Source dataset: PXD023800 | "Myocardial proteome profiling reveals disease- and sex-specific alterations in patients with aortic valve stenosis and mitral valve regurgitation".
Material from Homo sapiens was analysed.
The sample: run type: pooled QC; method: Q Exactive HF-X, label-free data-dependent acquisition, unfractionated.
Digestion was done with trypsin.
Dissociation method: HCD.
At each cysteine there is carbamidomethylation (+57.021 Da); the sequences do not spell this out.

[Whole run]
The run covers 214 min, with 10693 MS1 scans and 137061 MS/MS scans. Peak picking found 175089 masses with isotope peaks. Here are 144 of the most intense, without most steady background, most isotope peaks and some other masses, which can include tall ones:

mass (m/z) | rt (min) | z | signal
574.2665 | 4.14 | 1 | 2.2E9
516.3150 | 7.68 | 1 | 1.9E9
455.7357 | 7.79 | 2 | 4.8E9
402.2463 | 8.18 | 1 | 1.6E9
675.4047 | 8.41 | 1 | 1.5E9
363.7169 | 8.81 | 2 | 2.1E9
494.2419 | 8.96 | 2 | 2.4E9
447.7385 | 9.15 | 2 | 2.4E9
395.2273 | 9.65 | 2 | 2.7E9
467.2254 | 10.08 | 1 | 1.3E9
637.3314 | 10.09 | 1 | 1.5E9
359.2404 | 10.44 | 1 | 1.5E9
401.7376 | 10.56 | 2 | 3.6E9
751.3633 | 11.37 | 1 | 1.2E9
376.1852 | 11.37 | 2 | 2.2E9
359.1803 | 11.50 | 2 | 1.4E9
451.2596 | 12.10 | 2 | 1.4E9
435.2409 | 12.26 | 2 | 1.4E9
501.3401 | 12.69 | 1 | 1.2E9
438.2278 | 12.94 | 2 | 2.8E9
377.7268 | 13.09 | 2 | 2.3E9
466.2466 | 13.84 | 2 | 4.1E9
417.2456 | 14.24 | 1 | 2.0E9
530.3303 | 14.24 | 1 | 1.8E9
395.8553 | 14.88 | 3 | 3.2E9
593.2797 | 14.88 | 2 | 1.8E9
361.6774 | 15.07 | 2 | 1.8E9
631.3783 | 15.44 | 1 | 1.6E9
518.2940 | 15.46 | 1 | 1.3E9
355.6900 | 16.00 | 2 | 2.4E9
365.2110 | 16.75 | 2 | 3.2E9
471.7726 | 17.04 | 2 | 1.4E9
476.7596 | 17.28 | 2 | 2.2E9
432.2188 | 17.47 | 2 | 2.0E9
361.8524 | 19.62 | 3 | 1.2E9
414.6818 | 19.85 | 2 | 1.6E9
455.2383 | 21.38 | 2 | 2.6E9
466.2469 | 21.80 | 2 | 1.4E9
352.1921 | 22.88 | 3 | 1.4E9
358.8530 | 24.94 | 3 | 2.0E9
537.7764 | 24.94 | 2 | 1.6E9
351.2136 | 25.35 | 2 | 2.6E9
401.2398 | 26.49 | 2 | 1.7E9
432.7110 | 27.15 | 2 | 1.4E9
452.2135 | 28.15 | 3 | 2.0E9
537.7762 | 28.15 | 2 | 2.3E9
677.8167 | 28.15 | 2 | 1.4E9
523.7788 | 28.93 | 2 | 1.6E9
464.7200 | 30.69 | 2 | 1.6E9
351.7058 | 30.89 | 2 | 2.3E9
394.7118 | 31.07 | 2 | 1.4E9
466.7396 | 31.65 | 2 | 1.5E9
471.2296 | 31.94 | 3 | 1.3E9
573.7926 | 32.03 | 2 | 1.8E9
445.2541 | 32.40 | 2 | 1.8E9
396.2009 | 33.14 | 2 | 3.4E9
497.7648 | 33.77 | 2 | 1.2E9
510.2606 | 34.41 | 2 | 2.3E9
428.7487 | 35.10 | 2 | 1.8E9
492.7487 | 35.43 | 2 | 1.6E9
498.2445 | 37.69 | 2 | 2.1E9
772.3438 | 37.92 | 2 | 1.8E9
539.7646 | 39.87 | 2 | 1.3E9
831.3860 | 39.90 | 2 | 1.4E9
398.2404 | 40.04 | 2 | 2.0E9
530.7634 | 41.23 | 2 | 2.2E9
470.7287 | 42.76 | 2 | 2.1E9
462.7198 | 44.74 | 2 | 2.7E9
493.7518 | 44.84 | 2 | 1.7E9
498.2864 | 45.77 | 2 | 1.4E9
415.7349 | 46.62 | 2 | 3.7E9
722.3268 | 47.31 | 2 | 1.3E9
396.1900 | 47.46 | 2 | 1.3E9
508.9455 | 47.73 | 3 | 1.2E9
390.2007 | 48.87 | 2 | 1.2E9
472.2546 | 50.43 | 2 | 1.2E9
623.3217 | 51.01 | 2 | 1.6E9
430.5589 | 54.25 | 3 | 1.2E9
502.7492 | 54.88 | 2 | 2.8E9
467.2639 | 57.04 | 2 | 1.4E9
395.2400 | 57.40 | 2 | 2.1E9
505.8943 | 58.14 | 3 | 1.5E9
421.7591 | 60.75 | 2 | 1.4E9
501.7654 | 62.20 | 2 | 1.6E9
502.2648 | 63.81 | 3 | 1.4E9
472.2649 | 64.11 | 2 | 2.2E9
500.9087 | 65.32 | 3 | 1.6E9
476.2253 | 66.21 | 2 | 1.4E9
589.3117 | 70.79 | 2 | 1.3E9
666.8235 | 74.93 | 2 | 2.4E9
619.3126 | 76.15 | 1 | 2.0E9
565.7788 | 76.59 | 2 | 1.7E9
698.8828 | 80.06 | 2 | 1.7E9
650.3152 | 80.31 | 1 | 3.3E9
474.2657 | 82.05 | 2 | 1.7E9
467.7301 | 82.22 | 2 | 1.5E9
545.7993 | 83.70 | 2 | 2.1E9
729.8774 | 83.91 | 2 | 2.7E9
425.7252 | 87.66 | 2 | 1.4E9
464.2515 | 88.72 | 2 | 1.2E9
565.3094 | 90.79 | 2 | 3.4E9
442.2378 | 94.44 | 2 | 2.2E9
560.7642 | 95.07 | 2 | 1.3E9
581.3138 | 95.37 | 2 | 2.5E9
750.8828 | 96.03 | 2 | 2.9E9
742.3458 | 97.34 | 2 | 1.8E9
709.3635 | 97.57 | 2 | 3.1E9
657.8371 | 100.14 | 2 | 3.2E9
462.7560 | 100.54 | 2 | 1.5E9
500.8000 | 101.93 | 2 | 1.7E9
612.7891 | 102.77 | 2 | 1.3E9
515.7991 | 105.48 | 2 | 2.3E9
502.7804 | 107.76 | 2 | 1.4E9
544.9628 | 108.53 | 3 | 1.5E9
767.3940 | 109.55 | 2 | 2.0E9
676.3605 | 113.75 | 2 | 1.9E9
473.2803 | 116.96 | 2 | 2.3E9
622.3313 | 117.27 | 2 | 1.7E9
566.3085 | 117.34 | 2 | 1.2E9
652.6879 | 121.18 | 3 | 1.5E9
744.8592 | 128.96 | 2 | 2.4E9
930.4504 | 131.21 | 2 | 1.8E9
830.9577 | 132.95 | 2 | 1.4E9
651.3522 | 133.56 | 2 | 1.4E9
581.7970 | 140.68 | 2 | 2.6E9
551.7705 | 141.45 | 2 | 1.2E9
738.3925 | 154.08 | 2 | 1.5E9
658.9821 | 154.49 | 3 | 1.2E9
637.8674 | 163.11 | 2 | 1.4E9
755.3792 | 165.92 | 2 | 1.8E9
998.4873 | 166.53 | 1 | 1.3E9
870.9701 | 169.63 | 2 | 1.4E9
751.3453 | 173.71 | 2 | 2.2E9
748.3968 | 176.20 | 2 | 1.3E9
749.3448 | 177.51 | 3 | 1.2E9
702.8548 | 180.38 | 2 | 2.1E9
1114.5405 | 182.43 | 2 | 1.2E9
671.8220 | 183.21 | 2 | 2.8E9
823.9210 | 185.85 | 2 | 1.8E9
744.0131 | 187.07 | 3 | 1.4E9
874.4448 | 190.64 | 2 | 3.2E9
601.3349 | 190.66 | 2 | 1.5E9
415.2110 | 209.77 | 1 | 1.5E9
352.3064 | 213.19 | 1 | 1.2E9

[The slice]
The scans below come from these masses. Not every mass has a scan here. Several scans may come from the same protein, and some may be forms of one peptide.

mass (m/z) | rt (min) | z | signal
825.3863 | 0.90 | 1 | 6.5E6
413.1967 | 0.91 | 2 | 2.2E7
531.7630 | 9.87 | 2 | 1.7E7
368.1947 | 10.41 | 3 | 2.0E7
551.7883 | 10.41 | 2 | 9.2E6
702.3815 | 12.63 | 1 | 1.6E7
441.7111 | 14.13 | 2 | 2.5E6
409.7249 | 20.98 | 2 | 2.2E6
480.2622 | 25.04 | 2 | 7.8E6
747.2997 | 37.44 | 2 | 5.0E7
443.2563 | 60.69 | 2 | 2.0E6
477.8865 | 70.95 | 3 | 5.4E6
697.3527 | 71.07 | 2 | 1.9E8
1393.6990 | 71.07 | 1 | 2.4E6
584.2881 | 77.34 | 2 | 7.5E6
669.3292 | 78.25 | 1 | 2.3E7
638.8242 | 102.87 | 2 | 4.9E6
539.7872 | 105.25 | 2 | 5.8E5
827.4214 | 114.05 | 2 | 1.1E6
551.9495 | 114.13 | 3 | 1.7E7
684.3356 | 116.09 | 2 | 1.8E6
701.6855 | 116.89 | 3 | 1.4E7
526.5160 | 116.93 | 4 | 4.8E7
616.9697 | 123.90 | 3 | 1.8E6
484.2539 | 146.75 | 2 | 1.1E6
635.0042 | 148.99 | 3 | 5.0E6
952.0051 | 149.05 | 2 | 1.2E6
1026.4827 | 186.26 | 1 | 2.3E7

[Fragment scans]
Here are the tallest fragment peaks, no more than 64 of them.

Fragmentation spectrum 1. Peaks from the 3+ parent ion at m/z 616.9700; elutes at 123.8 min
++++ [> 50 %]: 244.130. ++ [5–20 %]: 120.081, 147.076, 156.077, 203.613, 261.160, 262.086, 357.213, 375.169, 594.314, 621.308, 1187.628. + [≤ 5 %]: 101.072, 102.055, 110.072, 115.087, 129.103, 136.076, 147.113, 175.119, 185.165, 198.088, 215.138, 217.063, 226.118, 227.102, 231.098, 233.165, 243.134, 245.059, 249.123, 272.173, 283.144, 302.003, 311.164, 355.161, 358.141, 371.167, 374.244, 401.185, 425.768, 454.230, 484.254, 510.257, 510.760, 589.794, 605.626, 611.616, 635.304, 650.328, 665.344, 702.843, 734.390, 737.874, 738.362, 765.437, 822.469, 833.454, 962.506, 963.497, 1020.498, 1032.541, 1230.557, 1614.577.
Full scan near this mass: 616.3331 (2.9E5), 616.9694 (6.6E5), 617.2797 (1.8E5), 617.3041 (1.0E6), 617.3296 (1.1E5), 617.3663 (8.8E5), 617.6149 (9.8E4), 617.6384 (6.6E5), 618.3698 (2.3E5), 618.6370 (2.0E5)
Assigned peaks: immonium Q = 101.072, immonium E = 102.055, immonium H = 110.072, y1 = 156.077, b2-CH4SO = 198.088, b2-NH3 = 245.059, b2 = 262.086, y6(2+) = 311.164, internal-EPQ = 355.161, b3-NH3 = 358.141, y4 = 371.167, b3 = 375.169, internal-PQEV = 454.230, y5 = 484.254, y11(2+) = 594.314, y6 = 621.308, y12-NH3(2+) = 650.328, y7 = 734.390, y14(2+) = 737.874, y8 = 833.454, y9 = 962.506, y11 = 1187.628
Top hit: M[Oxidation]NLASEPQEVLHIGSAH, probability 0.99

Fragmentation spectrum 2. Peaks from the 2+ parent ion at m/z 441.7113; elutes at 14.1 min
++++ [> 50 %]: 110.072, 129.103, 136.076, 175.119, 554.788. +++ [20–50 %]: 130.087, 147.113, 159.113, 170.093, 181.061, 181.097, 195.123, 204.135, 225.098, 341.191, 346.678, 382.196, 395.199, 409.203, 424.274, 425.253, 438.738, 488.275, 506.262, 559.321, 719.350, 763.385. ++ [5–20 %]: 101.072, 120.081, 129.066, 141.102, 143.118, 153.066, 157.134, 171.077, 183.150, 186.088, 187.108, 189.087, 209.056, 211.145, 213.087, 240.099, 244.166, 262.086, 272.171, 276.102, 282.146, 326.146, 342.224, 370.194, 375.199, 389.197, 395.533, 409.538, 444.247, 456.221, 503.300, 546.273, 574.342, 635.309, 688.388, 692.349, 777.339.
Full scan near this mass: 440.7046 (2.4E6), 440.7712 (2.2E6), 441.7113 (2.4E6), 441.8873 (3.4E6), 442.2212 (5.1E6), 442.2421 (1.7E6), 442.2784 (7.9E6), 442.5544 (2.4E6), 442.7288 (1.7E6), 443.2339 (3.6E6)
Assigned peaks: y1-H2O = 129.103, y1-NH3 = 130.087, immonium Y = 136.076, y1 = 147.113, y3 = 375.199, y5 = 559.321, y6 = 719.350
Top hit: YCALNNK, probability 0.98

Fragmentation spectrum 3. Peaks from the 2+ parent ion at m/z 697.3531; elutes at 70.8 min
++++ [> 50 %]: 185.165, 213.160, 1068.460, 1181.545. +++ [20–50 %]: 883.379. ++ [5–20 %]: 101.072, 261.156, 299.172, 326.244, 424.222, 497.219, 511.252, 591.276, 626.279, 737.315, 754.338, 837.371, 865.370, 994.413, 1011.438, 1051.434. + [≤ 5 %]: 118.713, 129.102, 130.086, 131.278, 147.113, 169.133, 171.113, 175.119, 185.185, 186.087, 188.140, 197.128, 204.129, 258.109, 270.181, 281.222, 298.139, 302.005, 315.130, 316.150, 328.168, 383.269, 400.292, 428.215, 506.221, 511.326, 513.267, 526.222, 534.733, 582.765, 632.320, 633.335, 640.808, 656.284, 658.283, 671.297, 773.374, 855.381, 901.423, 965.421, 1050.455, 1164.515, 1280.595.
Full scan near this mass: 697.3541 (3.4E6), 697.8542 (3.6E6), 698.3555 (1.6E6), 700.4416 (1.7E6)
Assigned peaks: immonium Q = 101.072, y1-H2O = 129.102, y1-NH3 = 130.086, y1 = 147.113, internal-LG = 171.113, a2 = 185.165, internal-GQ = 186.087, b2 = 213.160, internal-QE = 258.109, y3 = 261.156, internal-VLG = 270.181, internal-LGQ = 299.172, internal-GQE = 315.130, b3 = 326.244, b4 = 383.269, y4 = 424.222, internal-LGQE = 428.215, y9-H2O(2+) = 497.219, y9(2+) = 506.221, y5 = 511.252, b5 = 511.326, y10-NH3(2+) = 526.222, y10(2+) = 534.733, y11-NH3(2+) = 582.765, y11(2+) = 591.276, y6 = 626.279, y12(2+) = 640.808, y7-NH3 = 737.315, y7 = 754.338, y8-H2O = 865.370, y8 = 883.379, y9-NH3 = 994.413, y9 = 1011.438, y10-H2O = 1050.455, y10-NH3 = 1051.434, y10 = 1068.460, y11-NH3 = 1164.515, y11 = 1181.545
Top hit: IVLGQEQDSYGGK, probability 0.99

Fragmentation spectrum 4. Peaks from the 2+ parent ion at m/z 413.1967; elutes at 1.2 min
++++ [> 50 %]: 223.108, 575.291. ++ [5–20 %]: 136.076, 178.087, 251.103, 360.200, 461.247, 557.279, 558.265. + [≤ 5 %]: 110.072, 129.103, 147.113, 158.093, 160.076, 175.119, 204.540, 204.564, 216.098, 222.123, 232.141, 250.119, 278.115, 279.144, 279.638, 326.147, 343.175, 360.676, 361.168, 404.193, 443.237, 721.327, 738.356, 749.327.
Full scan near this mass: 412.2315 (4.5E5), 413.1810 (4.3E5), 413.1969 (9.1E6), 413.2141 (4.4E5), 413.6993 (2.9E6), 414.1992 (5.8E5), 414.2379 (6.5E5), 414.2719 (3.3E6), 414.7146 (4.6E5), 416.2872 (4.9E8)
Assigned peaks: immonium Y = 136.076, y1-NH3 = 158.093, y1 = 175.119, internal-NT = 216.098, y4-H2O(2+) = 222.123, a2 = 223.108, y2 = 232.141, internal-YN-CO = 250.119, b2 = 251.103, internal-YN = 278.115, y5-H2O(2+) = 279.144, y5-NH3(2+) = 279.638, y3-NH3 = 343.175, y3 = 360.200, y6-H2O(2+) = 360.676, y6-NH3(2+) = 361.168, p-H2O(2+) = 404.193, y4-H2O = 443.237, y4 = 461.247, y5-H2O = 557.279, y5-NH3 = 558.265, y5 = 575.291, y6-NH3 = 721.327, y6 = 738.356
Top hit: SYNTQGR, probability 0.99

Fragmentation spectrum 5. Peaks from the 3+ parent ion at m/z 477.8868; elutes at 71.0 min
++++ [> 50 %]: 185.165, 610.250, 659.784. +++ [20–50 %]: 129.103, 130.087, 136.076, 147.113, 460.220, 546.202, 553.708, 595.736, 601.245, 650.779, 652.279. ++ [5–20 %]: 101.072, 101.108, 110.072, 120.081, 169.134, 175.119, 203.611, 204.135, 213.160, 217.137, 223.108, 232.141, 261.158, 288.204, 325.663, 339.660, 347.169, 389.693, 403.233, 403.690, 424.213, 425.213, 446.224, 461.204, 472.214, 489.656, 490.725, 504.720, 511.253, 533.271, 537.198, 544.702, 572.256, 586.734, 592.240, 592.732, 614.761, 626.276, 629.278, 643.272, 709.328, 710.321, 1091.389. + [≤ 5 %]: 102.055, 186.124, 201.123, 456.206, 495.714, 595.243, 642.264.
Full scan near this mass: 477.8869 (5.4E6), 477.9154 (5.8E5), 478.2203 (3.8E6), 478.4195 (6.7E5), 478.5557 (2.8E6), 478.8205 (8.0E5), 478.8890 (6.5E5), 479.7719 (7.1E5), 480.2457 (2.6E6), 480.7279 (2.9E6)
Against scan 3, the neutral mass is about 37.95 Da heavier. The peaks in common include scan 3's b2, y1, y3, y5 and y6. Moved by the same mass, divided by the ion's charge: scan 3's y10(2+) to 553.708, y11(2+) to 610.250, y12(2+) to 659.784.
Assigned peaks: immonium Q = 101.072, immonium K = 101.108, y1-H2O = 129.103, y1-NH3 = 130.087, immonium Y = 136.076, y1 = 147.113, a2 = 185.165, y2-H2O = 186.124, y2 = 204.135, b2 = 213.160, y3 = 261.158, p-NH3(3+) = 472.214, y5 = 511.253, y10-H2O(2+) = 544.702, y10(2+) = 553.708, y11-H2O(2+) = 601.245, y11(2+) = 610.250, y6 = 626.276, y12-H2O(2+) = 650.779, y12(2+) = 659.784
Top hit: IVLGQEQDSYGGK with a calcium ion in place of two protons (+37.947 Da) (unlocalised), probability 0.90

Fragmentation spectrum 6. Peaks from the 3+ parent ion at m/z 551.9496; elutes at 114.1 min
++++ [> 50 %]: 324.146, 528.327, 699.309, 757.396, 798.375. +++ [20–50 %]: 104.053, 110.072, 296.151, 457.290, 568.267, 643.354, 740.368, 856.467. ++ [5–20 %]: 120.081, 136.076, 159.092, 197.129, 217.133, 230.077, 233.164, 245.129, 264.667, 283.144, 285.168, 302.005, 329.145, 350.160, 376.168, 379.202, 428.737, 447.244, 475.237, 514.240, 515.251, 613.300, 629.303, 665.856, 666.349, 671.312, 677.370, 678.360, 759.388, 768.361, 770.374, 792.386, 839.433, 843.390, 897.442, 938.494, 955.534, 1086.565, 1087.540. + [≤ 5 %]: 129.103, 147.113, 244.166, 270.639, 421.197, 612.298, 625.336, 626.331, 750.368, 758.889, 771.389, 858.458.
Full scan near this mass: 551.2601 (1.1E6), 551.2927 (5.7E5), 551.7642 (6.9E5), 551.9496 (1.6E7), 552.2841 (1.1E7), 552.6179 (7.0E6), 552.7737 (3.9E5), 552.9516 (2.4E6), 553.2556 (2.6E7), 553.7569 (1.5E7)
Assigned peaks: immonium M = 104.053, immonium H = 110.072, immonium F = 120.081, y1-H2O = 129.103, y1 = 147.113, immonium W = 159.092, internal-PF-CO = 217.133, internal-ND = 230.077, y2 = 244.166, internal-PF = 245.129, y5(2+) = 264.667, internal-AGR = 285.168, a2 = 296.151, b2 = 324.146, internal-VND = 329.145, b5(2+) = 350.160, internal-PFM = 376.168, y7(2+) = 379.202, b3 = 421.197, y8(2+) = 428.737, y4 = 457.290, internal-PFMV = 475.237, y5 = 528.327, b4 = 568.267, y6-H2O = 625.336, y6-NH3 = 626.331, y6 = 643.354, y12(2+) = 665.856, a5 = 671.312, b5 = 699.309, y7-NH3 = 740.368, y13-NH3(2+) = 750.368, y7 = 757.396, y13(2+) = 758.889, y13(2+) isotope = 759.388, b6 = 798.375, y8-NH3 = 839.433, y8 = 856.467, b7 = 897.442, y9-NH3 = 938.494, y9 = 955.534, y10 = 1086.565
Top hit: HWPFMVVNDAGRPK, probability 0.99

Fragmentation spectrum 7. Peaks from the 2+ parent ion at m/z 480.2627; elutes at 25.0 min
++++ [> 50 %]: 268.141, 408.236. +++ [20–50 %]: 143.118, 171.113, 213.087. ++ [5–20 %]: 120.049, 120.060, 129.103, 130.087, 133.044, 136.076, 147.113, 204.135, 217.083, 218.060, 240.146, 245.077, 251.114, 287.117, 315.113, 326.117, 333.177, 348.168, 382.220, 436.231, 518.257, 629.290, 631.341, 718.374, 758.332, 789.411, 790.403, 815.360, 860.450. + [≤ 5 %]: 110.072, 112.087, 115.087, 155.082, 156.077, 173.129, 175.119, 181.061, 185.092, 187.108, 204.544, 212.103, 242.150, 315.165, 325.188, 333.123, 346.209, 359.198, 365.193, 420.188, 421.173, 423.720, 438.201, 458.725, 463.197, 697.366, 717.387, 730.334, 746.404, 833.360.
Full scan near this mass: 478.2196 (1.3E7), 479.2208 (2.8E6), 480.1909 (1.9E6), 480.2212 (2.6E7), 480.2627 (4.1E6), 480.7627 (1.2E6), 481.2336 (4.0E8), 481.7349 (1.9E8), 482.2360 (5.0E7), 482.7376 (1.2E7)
Assigned peaks: y1-H2O = 129.103, y1-NH3 = 130.087, a2 = 143.118, y1 = 147.113, b2 = 171.113, b3 = 242.150, y3 = 346.209, y5 = 518.257, y6 = 631.341, y7 = 718.374, y8 = 789.411, y9 = 860.450
Top hit: VAASIGN[Deamidated]AQK, probability 0.95

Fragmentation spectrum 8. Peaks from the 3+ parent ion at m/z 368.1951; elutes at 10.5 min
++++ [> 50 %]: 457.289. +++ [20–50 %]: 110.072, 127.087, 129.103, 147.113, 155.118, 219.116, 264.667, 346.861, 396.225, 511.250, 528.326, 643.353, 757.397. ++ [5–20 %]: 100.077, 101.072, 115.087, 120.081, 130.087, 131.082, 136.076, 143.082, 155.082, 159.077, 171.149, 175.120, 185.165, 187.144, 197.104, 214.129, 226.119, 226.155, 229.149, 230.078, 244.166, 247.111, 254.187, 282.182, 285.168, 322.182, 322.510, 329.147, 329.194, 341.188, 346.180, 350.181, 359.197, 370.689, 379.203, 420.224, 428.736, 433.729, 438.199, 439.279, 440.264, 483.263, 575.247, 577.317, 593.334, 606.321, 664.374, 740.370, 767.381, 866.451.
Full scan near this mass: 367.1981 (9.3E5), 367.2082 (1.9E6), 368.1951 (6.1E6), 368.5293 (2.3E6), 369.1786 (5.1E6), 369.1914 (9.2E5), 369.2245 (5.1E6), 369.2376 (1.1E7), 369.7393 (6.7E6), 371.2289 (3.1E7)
Relative to scan 6, this peptide measures about 551.26 Da lighter. The peaks in common include scan 6's y2, y4, y5, y5(2+), y6, y7, y7(2+) and y8(2+). Moved by the same mass: that scan's b6 to 247.111 (b2 here), b7 to 346.180 (b3 here).
Assigned peaks: y1-H2O = 129.103, y1-NH3 = 130.087, y1 = 147.113, internal-GR = 214.129, a2 = 219.116, y2-H2O = 226.155, y4(2+) = 229.149, internal-ND = 230.078, y2 = 244.166, b2 = 247.111, y5(2+) = 264.667, b3-CH4SO = 282.182, internal-AGR = 285.168, y6(2+) = 322.182, internal-VND = 329.147, b3 = 346.180, p-CH4SO(3+) = 346.861, y7-NH3(2+) = 370.689, y7(2+) = 379.203, b4-CH4SO = 396.225, y8-NH3(2+) = 420.224, y8(2+) = 428.736, y4-H2O = 439.279, y4-NH3 = 440.264, y4 = 457.289, b5-CH4SO = 511.250, y5 = 528.326, b5 = 575.247, y6 = 643.353, y7-NH3 = 740.370, y7 = 757.397
Top hit: M[Oxidation]VVNDAGRPK, probability 0.99

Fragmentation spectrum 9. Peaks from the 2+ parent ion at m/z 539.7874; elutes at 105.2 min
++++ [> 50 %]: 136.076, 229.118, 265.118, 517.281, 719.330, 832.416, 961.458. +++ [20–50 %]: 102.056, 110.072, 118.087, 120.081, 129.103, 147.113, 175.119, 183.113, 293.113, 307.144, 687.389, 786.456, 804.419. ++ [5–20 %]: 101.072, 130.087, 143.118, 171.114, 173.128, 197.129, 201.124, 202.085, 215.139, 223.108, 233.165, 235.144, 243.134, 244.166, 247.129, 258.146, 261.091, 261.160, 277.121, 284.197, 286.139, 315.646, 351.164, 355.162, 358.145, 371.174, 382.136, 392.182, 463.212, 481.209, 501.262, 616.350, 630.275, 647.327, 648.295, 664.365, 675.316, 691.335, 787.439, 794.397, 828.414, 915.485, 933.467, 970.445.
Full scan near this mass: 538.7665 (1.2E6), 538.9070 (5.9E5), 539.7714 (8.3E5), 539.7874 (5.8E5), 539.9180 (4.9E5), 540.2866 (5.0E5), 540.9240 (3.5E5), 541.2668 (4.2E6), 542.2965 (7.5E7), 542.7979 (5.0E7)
Assigned peaks: immonium E = 102.056, y1-H2O = 129.103, y1-NH3 = 130.087, immonium Y = 136.076, y1 = 147.113, a2 = 265.118, b2 = 293.113, y2 = 307.144, internal-PLC = 371.174, b3 = 392.182, y4 = 517.281, y5 = 616.350, y6 = 687.389, y7 = 786.456
Top hit: YEVAVPLCK, probability 0.90

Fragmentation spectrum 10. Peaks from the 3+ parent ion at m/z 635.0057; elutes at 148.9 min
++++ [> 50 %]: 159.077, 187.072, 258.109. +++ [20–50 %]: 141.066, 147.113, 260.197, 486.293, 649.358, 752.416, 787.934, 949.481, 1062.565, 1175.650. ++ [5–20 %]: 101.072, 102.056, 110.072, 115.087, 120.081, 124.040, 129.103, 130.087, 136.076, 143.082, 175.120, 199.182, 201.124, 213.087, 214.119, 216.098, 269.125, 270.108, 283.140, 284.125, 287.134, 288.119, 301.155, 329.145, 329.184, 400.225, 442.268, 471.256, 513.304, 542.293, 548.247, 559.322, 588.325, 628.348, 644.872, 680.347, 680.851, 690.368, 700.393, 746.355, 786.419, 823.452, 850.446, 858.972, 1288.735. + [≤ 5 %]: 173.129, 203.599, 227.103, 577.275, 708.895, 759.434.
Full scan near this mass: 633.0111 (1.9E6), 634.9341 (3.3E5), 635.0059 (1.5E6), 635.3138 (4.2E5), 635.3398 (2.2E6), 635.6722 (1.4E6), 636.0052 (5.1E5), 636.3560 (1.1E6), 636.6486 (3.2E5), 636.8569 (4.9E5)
Assigned peaks: immonium Q = 101.072, immonium E = 102.056, immonium H = 110.072, internal-AA-CO = 115.087, y1-H2O = 129.103, y1-NH3 = 130.087, immonium Y = 136.076, internal-AA = 143.082, y1 = 147.113, a2 = 159.077, b2 = 187.072, internal-AAA = 214.119, internal-SQ = 216.098, internal-PE = 227.103, b3 = 258.109, y2 = 260.197, internal-ASQ-H2O = 269.125, internal-ASQ = 287.134, b4 = 329.145, internal-SQL = 329.184, internal-SQLI = 442.268, y4 = 486.293, internal-LYHY = 577.275, y9(2+) = 588.325, y10(2+) = 644.872, y5 = 649.358, y11-NH3(2+) = 700.393, y11(2+) = 708.895, y12(2+) = 752.416, y6 = 786.419, y13(2+) = 787.934, y14(2+) = 823.452, y15(2+) = 858.972, y7 = 949.481, y8 = 1062.565, y9 = 1175.650, y10 = 1288.735
Top hit: GEAAASQLILYHYPELK, probability 0.99

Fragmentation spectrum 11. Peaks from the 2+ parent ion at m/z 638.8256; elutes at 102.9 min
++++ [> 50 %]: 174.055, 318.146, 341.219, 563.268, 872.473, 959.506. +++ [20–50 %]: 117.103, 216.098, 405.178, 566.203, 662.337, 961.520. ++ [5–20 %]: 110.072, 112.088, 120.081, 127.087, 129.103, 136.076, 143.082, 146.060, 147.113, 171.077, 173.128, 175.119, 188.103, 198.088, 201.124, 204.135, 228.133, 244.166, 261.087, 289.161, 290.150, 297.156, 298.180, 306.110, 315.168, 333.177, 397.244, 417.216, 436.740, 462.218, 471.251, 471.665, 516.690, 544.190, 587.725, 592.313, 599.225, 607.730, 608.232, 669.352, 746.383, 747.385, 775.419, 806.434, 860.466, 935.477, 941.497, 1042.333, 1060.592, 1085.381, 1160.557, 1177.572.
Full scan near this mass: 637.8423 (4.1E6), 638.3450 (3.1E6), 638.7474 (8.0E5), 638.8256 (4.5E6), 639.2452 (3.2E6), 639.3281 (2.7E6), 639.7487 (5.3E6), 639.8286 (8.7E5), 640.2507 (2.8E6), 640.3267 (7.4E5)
Assigned peaks: y1-H2O = 129.103, y1 = 147.113, internal-VT-CO = 173.128, internal-VT = 201.124, y2 = 204.135, a2 = 290.150, internal-W[Dioxidation]S = 306.110, y3-H2O = 315.168, b2 = 318.146, y3 = 333.177, internal-SPLV = 397.244, b3 = 405.178, y8(2+) = 436.740, y4 = 462.218, y9-H2O(2+) = 471.251, y5 = 563.268, y6 = 662.337, y7 = 775.419, y8 = 872.473, y9-H2O = 941.497, y9 = 959.506, y10-NH3 = 1160.557, y10 = 1177.572
Top hit: VW[Dioxidation]SPLVTEEGK, probability 0.90

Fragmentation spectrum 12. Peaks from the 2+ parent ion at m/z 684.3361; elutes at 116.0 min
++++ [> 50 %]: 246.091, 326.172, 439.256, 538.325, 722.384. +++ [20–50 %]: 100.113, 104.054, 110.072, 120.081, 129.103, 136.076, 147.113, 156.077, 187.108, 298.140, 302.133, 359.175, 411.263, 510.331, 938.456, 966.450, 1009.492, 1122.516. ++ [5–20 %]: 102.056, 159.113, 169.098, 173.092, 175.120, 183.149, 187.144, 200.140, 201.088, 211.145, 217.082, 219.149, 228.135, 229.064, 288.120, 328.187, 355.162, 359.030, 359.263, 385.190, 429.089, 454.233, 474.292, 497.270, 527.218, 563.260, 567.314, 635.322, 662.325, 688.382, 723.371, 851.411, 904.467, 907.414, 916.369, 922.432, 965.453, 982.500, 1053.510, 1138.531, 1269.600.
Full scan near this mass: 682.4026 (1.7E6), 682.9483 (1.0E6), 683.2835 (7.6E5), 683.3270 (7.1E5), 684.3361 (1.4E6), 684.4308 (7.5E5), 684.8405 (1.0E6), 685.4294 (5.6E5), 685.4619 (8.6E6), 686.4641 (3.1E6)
Assigned peaks: immonium E = 102.056, immonium M = 104.054, immonium H = 110.072, y1 = 156.077, b2-NH3 = 229.064, b2 = 246.091, internal-ASE = 288.120, internal-EPQ = 355.162, b3 = 359.175, internal-PQEV = 454.233, y4 = 497.270, internal-PQEVL = 567.314, y6 = 722.384, y8 = 938.456, y9 = 1009.492
Top hit: MNLASEPQEVLH, probability 0.99

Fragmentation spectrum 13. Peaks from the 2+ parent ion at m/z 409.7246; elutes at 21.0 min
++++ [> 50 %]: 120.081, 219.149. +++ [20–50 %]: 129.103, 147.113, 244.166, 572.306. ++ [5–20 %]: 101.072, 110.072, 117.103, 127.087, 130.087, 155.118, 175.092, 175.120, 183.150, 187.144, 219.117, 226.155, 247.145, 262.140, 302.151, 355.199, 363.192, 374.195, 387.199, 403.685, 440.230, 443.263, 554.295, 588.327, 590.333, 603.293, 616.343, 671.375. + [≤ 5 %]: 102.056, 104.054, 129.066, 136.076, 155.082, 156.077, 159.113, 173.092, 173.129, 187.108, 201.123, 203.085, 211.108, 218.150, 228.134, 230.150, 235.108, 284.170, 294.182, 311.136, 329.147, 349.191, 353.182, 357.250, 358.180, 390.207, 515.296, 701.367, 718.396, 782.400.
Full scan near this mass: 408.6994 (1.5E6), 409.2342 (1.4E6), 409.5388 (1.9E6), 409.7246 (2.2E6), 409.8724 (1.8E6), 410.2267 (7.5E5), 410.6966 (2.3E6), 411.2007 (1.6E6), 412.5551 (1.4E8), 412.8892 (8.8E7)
Assigned peaks: immonium Q = 101.072, immonium E = 102.056, immonium F = 120.081, y1-H2O = 129.103, y1-NH3 = 130.087, y1 = 147.113, a2 = 219.149, y2-H2O = 226.155, y2 = 244.166, b2 = 247.145, internal-EAQ-H2O = 311.136, internal-EAQ = 329.147, y3-NH3 = 355.199, b3-H2O = 358.180, y4 = 443.263, y5-H2O = 554.295, y5 = 572.306, y6 = 671.375
Top hit: FVEAQPK, probability 0.99

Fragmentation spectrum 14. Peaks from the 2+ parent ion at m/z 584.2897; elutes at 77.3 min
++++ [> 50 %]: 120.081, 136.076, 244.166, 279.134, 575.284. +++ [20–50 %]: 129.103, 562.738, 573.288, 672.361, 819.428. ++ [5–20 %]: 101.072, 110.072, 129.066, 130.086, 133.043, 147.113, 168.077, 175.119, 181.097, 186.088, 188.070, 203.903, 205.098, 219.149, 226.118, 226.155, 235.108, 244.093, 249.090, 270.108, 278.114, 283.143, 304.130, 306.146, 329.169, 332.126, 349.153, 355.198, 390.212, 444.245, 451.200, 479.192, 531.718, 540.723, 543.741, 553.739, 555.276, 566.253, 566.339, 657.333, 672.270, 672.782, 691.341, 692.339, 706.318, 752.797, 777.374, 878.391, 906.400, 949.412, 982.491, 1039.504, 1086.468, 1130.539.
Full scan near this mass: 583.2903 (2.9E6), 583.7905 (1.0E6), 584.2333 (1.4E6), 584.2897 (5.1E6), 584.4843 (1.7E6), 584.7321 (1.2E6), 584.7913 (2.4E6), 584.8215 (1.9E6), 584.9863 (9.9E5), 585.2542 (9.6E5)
Assigned peaks: a1 = 101.072, immonium F = 120.081, y1-H2O = 129.103, y1-NH3 = 130.086, immonium Y = 136.076, y1 = 147.113, b2-H2O = 168.077, b2 = 186.088, y2-H2O = 226.155, y2 = 244.166, b3-NH3 = 332.126, b3 = 349.153, y3-H2O = 355.198, y4 = 444.245, b4-NH3 = 479.192, y5-H2O = 555.276, y5 = 573.288, p-H2O(2+) = 575.284, y6 = 672.361, b6-H2O = 706.318, y7 = 819.428, b8-H2O = 906.400, y8 = 982.491, y9 = 1039.504
Top hit: QGYFVEAQ[Deamidated]PK, probability 0.98

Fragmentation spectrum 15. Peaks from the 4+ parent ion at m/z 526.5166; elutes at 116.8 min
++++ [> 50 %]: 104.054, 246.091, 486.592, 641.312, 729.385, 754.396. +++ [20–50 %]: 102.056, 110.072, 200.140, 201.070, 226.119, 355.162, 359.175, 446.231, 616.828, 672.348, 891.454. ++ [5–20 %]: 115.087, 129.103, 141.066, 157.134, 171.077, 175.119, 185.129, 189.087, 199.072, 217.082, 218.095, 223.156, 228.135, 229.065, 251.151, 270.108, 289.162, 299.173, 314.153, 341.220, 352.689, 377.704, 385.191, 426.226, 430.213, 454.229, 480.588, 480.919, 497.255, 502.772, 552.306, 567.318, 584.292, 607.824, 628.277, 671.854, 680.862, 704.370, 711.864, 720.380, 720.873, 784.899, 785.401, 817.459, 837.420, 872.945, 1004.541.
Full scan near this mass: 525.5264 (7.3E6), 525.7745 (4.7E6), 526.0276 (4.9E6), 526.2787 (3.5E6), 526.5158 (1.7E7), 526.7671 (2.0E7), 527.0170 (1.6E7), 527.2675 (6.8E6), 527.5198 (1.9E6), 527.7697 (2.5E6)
Relative to scan 12, the neutral mass is about 735.38 Da heavier. The peaks in common include that scan's b2 and b3. Moved by the same mass: scan 12's y1 to 891.454 (y8 here).
Assigned peaks: immonium E = 102.056, immonium M = 104.054, immonium H = 110.072, internal-LA-CO = 157.134, y1 = 175.119, internal-LA = 185.129, internal-SE-CO = 189.087, internal-SE-H2O = 199.072, internal-NL-CO = 200.140, internal-SE = 217.082, a2 = 218.095, internal-LH-CO = 223.156, internal-PQ = 226.119, internal-NL = 228.135, b2-NH3 = 229.065, b2 = 246.091, internal-LH = 251.151, y2 = 289.162, internal-NLA = 299.173, internal-EPQ = 355.162, b3 = 359.175, y7(2+) = 377.704, y3 = 426.226, b4 = 430.213, y8(2+) = 446.231, internal-PQEV = 454.229, y13(3+) = 486.592, y4 = 497.255, y9(2+) = 502.772, y10(2+) = 552.306, internal-PQEVL = 567.318, y5 = 584.292, y11-H2O(2+) = 607.824, y11(2+) = 616.828, b6-H2O = 628.277, y6 = 641.312, y12-H2O(2+) = 671.854, y12-NH3(2+) = 672.348, y12(2+) = 680.862, internal-PQEVLH = 704.370, y13-H2O(2+) = 720.380, y13-NH3(2+) = 720.873, y13(2+) = 729.385, y7 = 754.396, y14-H2O(2+) = 784.899, y14-NH3(2+) = 785.401, y15(2+) = 837.420, y16(2+) = 872.945, y8 = 891.454, y9 = 1004.541
Top hit: MNLASEPQEVLHIGSAHNR, probability 0.99

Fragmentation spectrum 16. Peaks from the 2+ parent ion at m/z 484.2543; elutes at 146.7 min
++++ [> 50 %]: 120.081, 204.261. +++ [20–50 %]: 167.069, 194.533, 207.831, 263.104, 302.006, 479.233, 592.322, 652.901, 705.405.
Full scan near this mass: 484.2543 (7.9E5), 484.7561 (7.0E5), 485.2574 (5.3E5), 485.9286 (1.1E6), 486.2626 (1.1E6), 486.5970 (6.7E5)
Assigned peaks: immonium F = 120.081, b2 = 263.104, y3 = 479.233, y4 = 592.322, y5 = 705.405
Top hit: FDLIW[Trp->Kynurenin]NR, probability 0.85

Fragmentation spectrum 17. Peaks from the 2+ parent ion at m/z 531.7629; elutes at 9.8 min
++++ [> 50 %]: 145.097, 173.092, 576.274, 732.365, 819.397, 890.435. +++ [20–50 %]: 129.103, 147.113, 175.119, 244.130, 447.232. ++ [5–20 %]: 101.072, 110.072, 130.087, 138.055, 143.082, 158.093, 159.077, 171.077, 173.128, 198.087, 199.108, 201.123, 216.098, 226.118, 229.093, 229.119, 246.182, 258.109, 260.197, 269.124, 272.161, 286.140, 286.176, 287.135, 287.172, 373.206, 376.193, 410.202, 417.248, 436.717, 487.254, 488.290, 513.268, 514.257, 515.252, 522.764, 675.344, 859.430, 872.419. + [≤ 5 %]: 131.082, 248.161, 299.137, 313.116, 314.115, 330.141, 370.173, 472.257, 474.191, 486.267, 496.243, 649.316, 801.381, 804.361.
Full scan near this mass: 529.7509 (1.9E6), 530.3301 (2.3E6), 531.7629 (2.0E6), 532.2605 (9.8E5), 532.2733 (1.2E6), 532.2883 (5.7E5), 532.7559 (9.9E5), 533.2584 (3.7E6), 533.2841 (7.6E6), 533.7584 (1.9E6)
Assigned peaks: internal-AS-CO = 131.082, internal-AA = 143.082, a2 = 145.097, y1-NH3 = 158.093, internal-AS = 159.077, b2 = 173.092, y1 = 175.119, internal-ASG-H2O = 198.087, internal-VE-CO = 201.123, internal-ASG = 216.098, b3-H2O = 226.118, internal-VE = 229.119, b3 = 244.130, internal-GVE = 286.140, internal-AASG = 287.135, b5-H2O = 370.173, y3 = 376.193, y8(2+) = 410.202, y9-H2O(2+) = 436.717, y4 = 447.232, b6 = 487.254, y5 = 576.274, y6 = 675.344, y7 = 732.365, b9 = 801.381, y8 = 819.397, y9-H2O = 872.419, y9 = 890.435
Top hit: TAASGVEANSR, probability 0.99

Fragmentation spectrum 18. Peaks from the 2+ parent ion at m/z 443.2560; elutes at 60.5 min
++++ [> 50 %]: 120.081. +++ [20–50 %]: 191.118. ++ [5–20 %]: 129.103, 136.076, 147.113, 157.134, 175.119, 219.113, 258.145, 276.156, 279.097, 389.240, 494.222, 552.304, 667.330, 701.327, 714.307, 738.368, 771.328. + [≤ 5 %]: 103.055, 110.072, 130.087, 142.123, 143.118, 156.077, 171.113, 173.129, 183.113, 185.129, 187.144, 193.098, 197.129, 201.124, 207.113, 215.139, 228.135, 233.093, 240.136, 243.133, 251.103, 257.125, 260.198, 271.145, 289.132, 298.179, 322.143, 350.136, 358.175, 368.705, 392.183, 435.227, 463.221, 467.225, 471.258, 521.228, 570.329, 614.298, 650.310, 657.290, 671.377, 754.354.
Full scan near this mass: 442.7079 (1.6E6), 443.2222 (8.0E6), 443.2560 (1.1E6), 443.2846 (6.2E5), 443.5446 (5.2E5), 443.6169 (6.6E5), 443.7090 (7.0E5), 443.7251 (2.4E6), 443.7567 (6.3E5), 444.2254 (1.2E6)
Assigned peaks: immonium H = 110.072, y1 = 156.077, a2 = 187.144, b2-H2O = 197.129, b2 = 215.139, y2 = 257.125, b3-H2O = 298.179, y3 = 358.175, y4 = 471.258, y5 = 570.329, y6 = 671.377
Top hit: LTTVLTTH, probability 0.90

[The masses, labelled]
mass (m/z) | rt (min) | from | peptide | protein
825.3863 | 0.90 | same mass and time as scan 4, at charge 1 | SYNTQGR | APCS
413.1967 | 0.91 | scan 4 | SYNTQGR | APCS
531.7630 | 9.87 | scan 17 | TAASGVEANSR | PDLIM1
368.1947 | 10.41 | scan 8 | M[Oxidation]VVNDAGRPK | HSPA8
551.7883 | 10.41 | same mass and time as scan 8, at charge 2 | M[Oxidation]VVNDAGRPK | HSPA8
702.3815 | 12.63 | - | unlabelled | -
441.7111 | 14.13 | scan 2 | YCALNNK | GIMAP4
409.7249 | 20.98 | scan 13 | FVEAQPK | APCS
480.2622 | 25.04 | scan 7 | VAASIGN[Deamidated]AQK | PDLIM1
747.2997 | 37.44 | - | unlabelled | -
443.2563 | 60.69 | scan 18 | LTTVLTTH | HAGH
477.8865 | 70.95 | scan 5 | IVLGQEQDSYGGK with a calcium ion in place of two protons (+37.947 Da) (unlocalised) | APCS
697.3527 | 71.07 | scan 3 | IVLGQEQDSYGGK | APCS
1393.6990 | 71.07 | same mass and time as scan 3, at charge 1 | IVLGQEQDSYGGK | APCS
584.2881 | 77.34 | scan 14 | QGYFVEAQ[Deamidated]PK | APCS
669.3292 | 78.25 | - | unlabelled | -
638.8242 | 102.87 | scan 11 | VW[Dioxidation]SPLVTEEGK | PDLIM1
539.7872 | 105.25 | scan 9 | YEVAVPLCK | KLC1 (or a close relative)
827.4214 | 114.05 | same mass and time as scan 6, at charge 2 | HWPFMVVNDAGRPK | HSPA8
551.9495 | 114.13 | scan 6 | HWPFMVVNDAGRPK | HSPA8
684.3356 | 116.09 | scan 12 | MNLASEPQEVLH | PDLIM1
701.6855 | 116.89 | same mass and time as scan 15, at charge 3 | MNLASEPQEVLHIGSAHNR | PDLIM1
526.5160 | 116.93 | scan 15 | MNLASEPQEVLHIGSAHNR | PDLIM1
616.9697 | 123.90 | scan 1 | M[Oxidation]NLASEPQEVLHIGSAH | PDLIM1
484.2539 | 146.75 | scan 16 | FDLIW[Trp->Kynurenin]NR | ATPAF1
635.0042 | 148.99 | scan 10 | GEAAASQLILYHYPELK | ATPAF1
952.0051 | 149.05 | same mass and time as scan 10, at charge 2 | GEAAASQLILYHYPELK | ATPAF1
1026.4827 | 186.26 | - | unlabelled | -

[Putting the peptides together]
- Scans 1, 7, 11, 12, 15 and 17: 6 peptides of PDZ and LIM domain protein 1 (PDLIM1, O00151). These scans cover residues 88-98, 104-122, 167-177 and 247-256 of its 329 residues.
- Scans 3, 4, 5, 13 and 14: 4 peptides of Serum amyloid P-component (APCS, P02743). These scans cover residues 70-76 and 140-162 of its 223 residues.
- Scans 6 and 8: 2 peptides of Heat shock cognate 71 kDa protein (HSPA8, P11142). These scans cover residues 89-102 of its 646 residues.
- Scans 10 and 16: 2 peptides of ATP synthase mitochondrial F1 complex assembly factor 1 (ATPAF1, Q5TC12). These scans cover residues 184-190 and 231-247 of its 328 residues.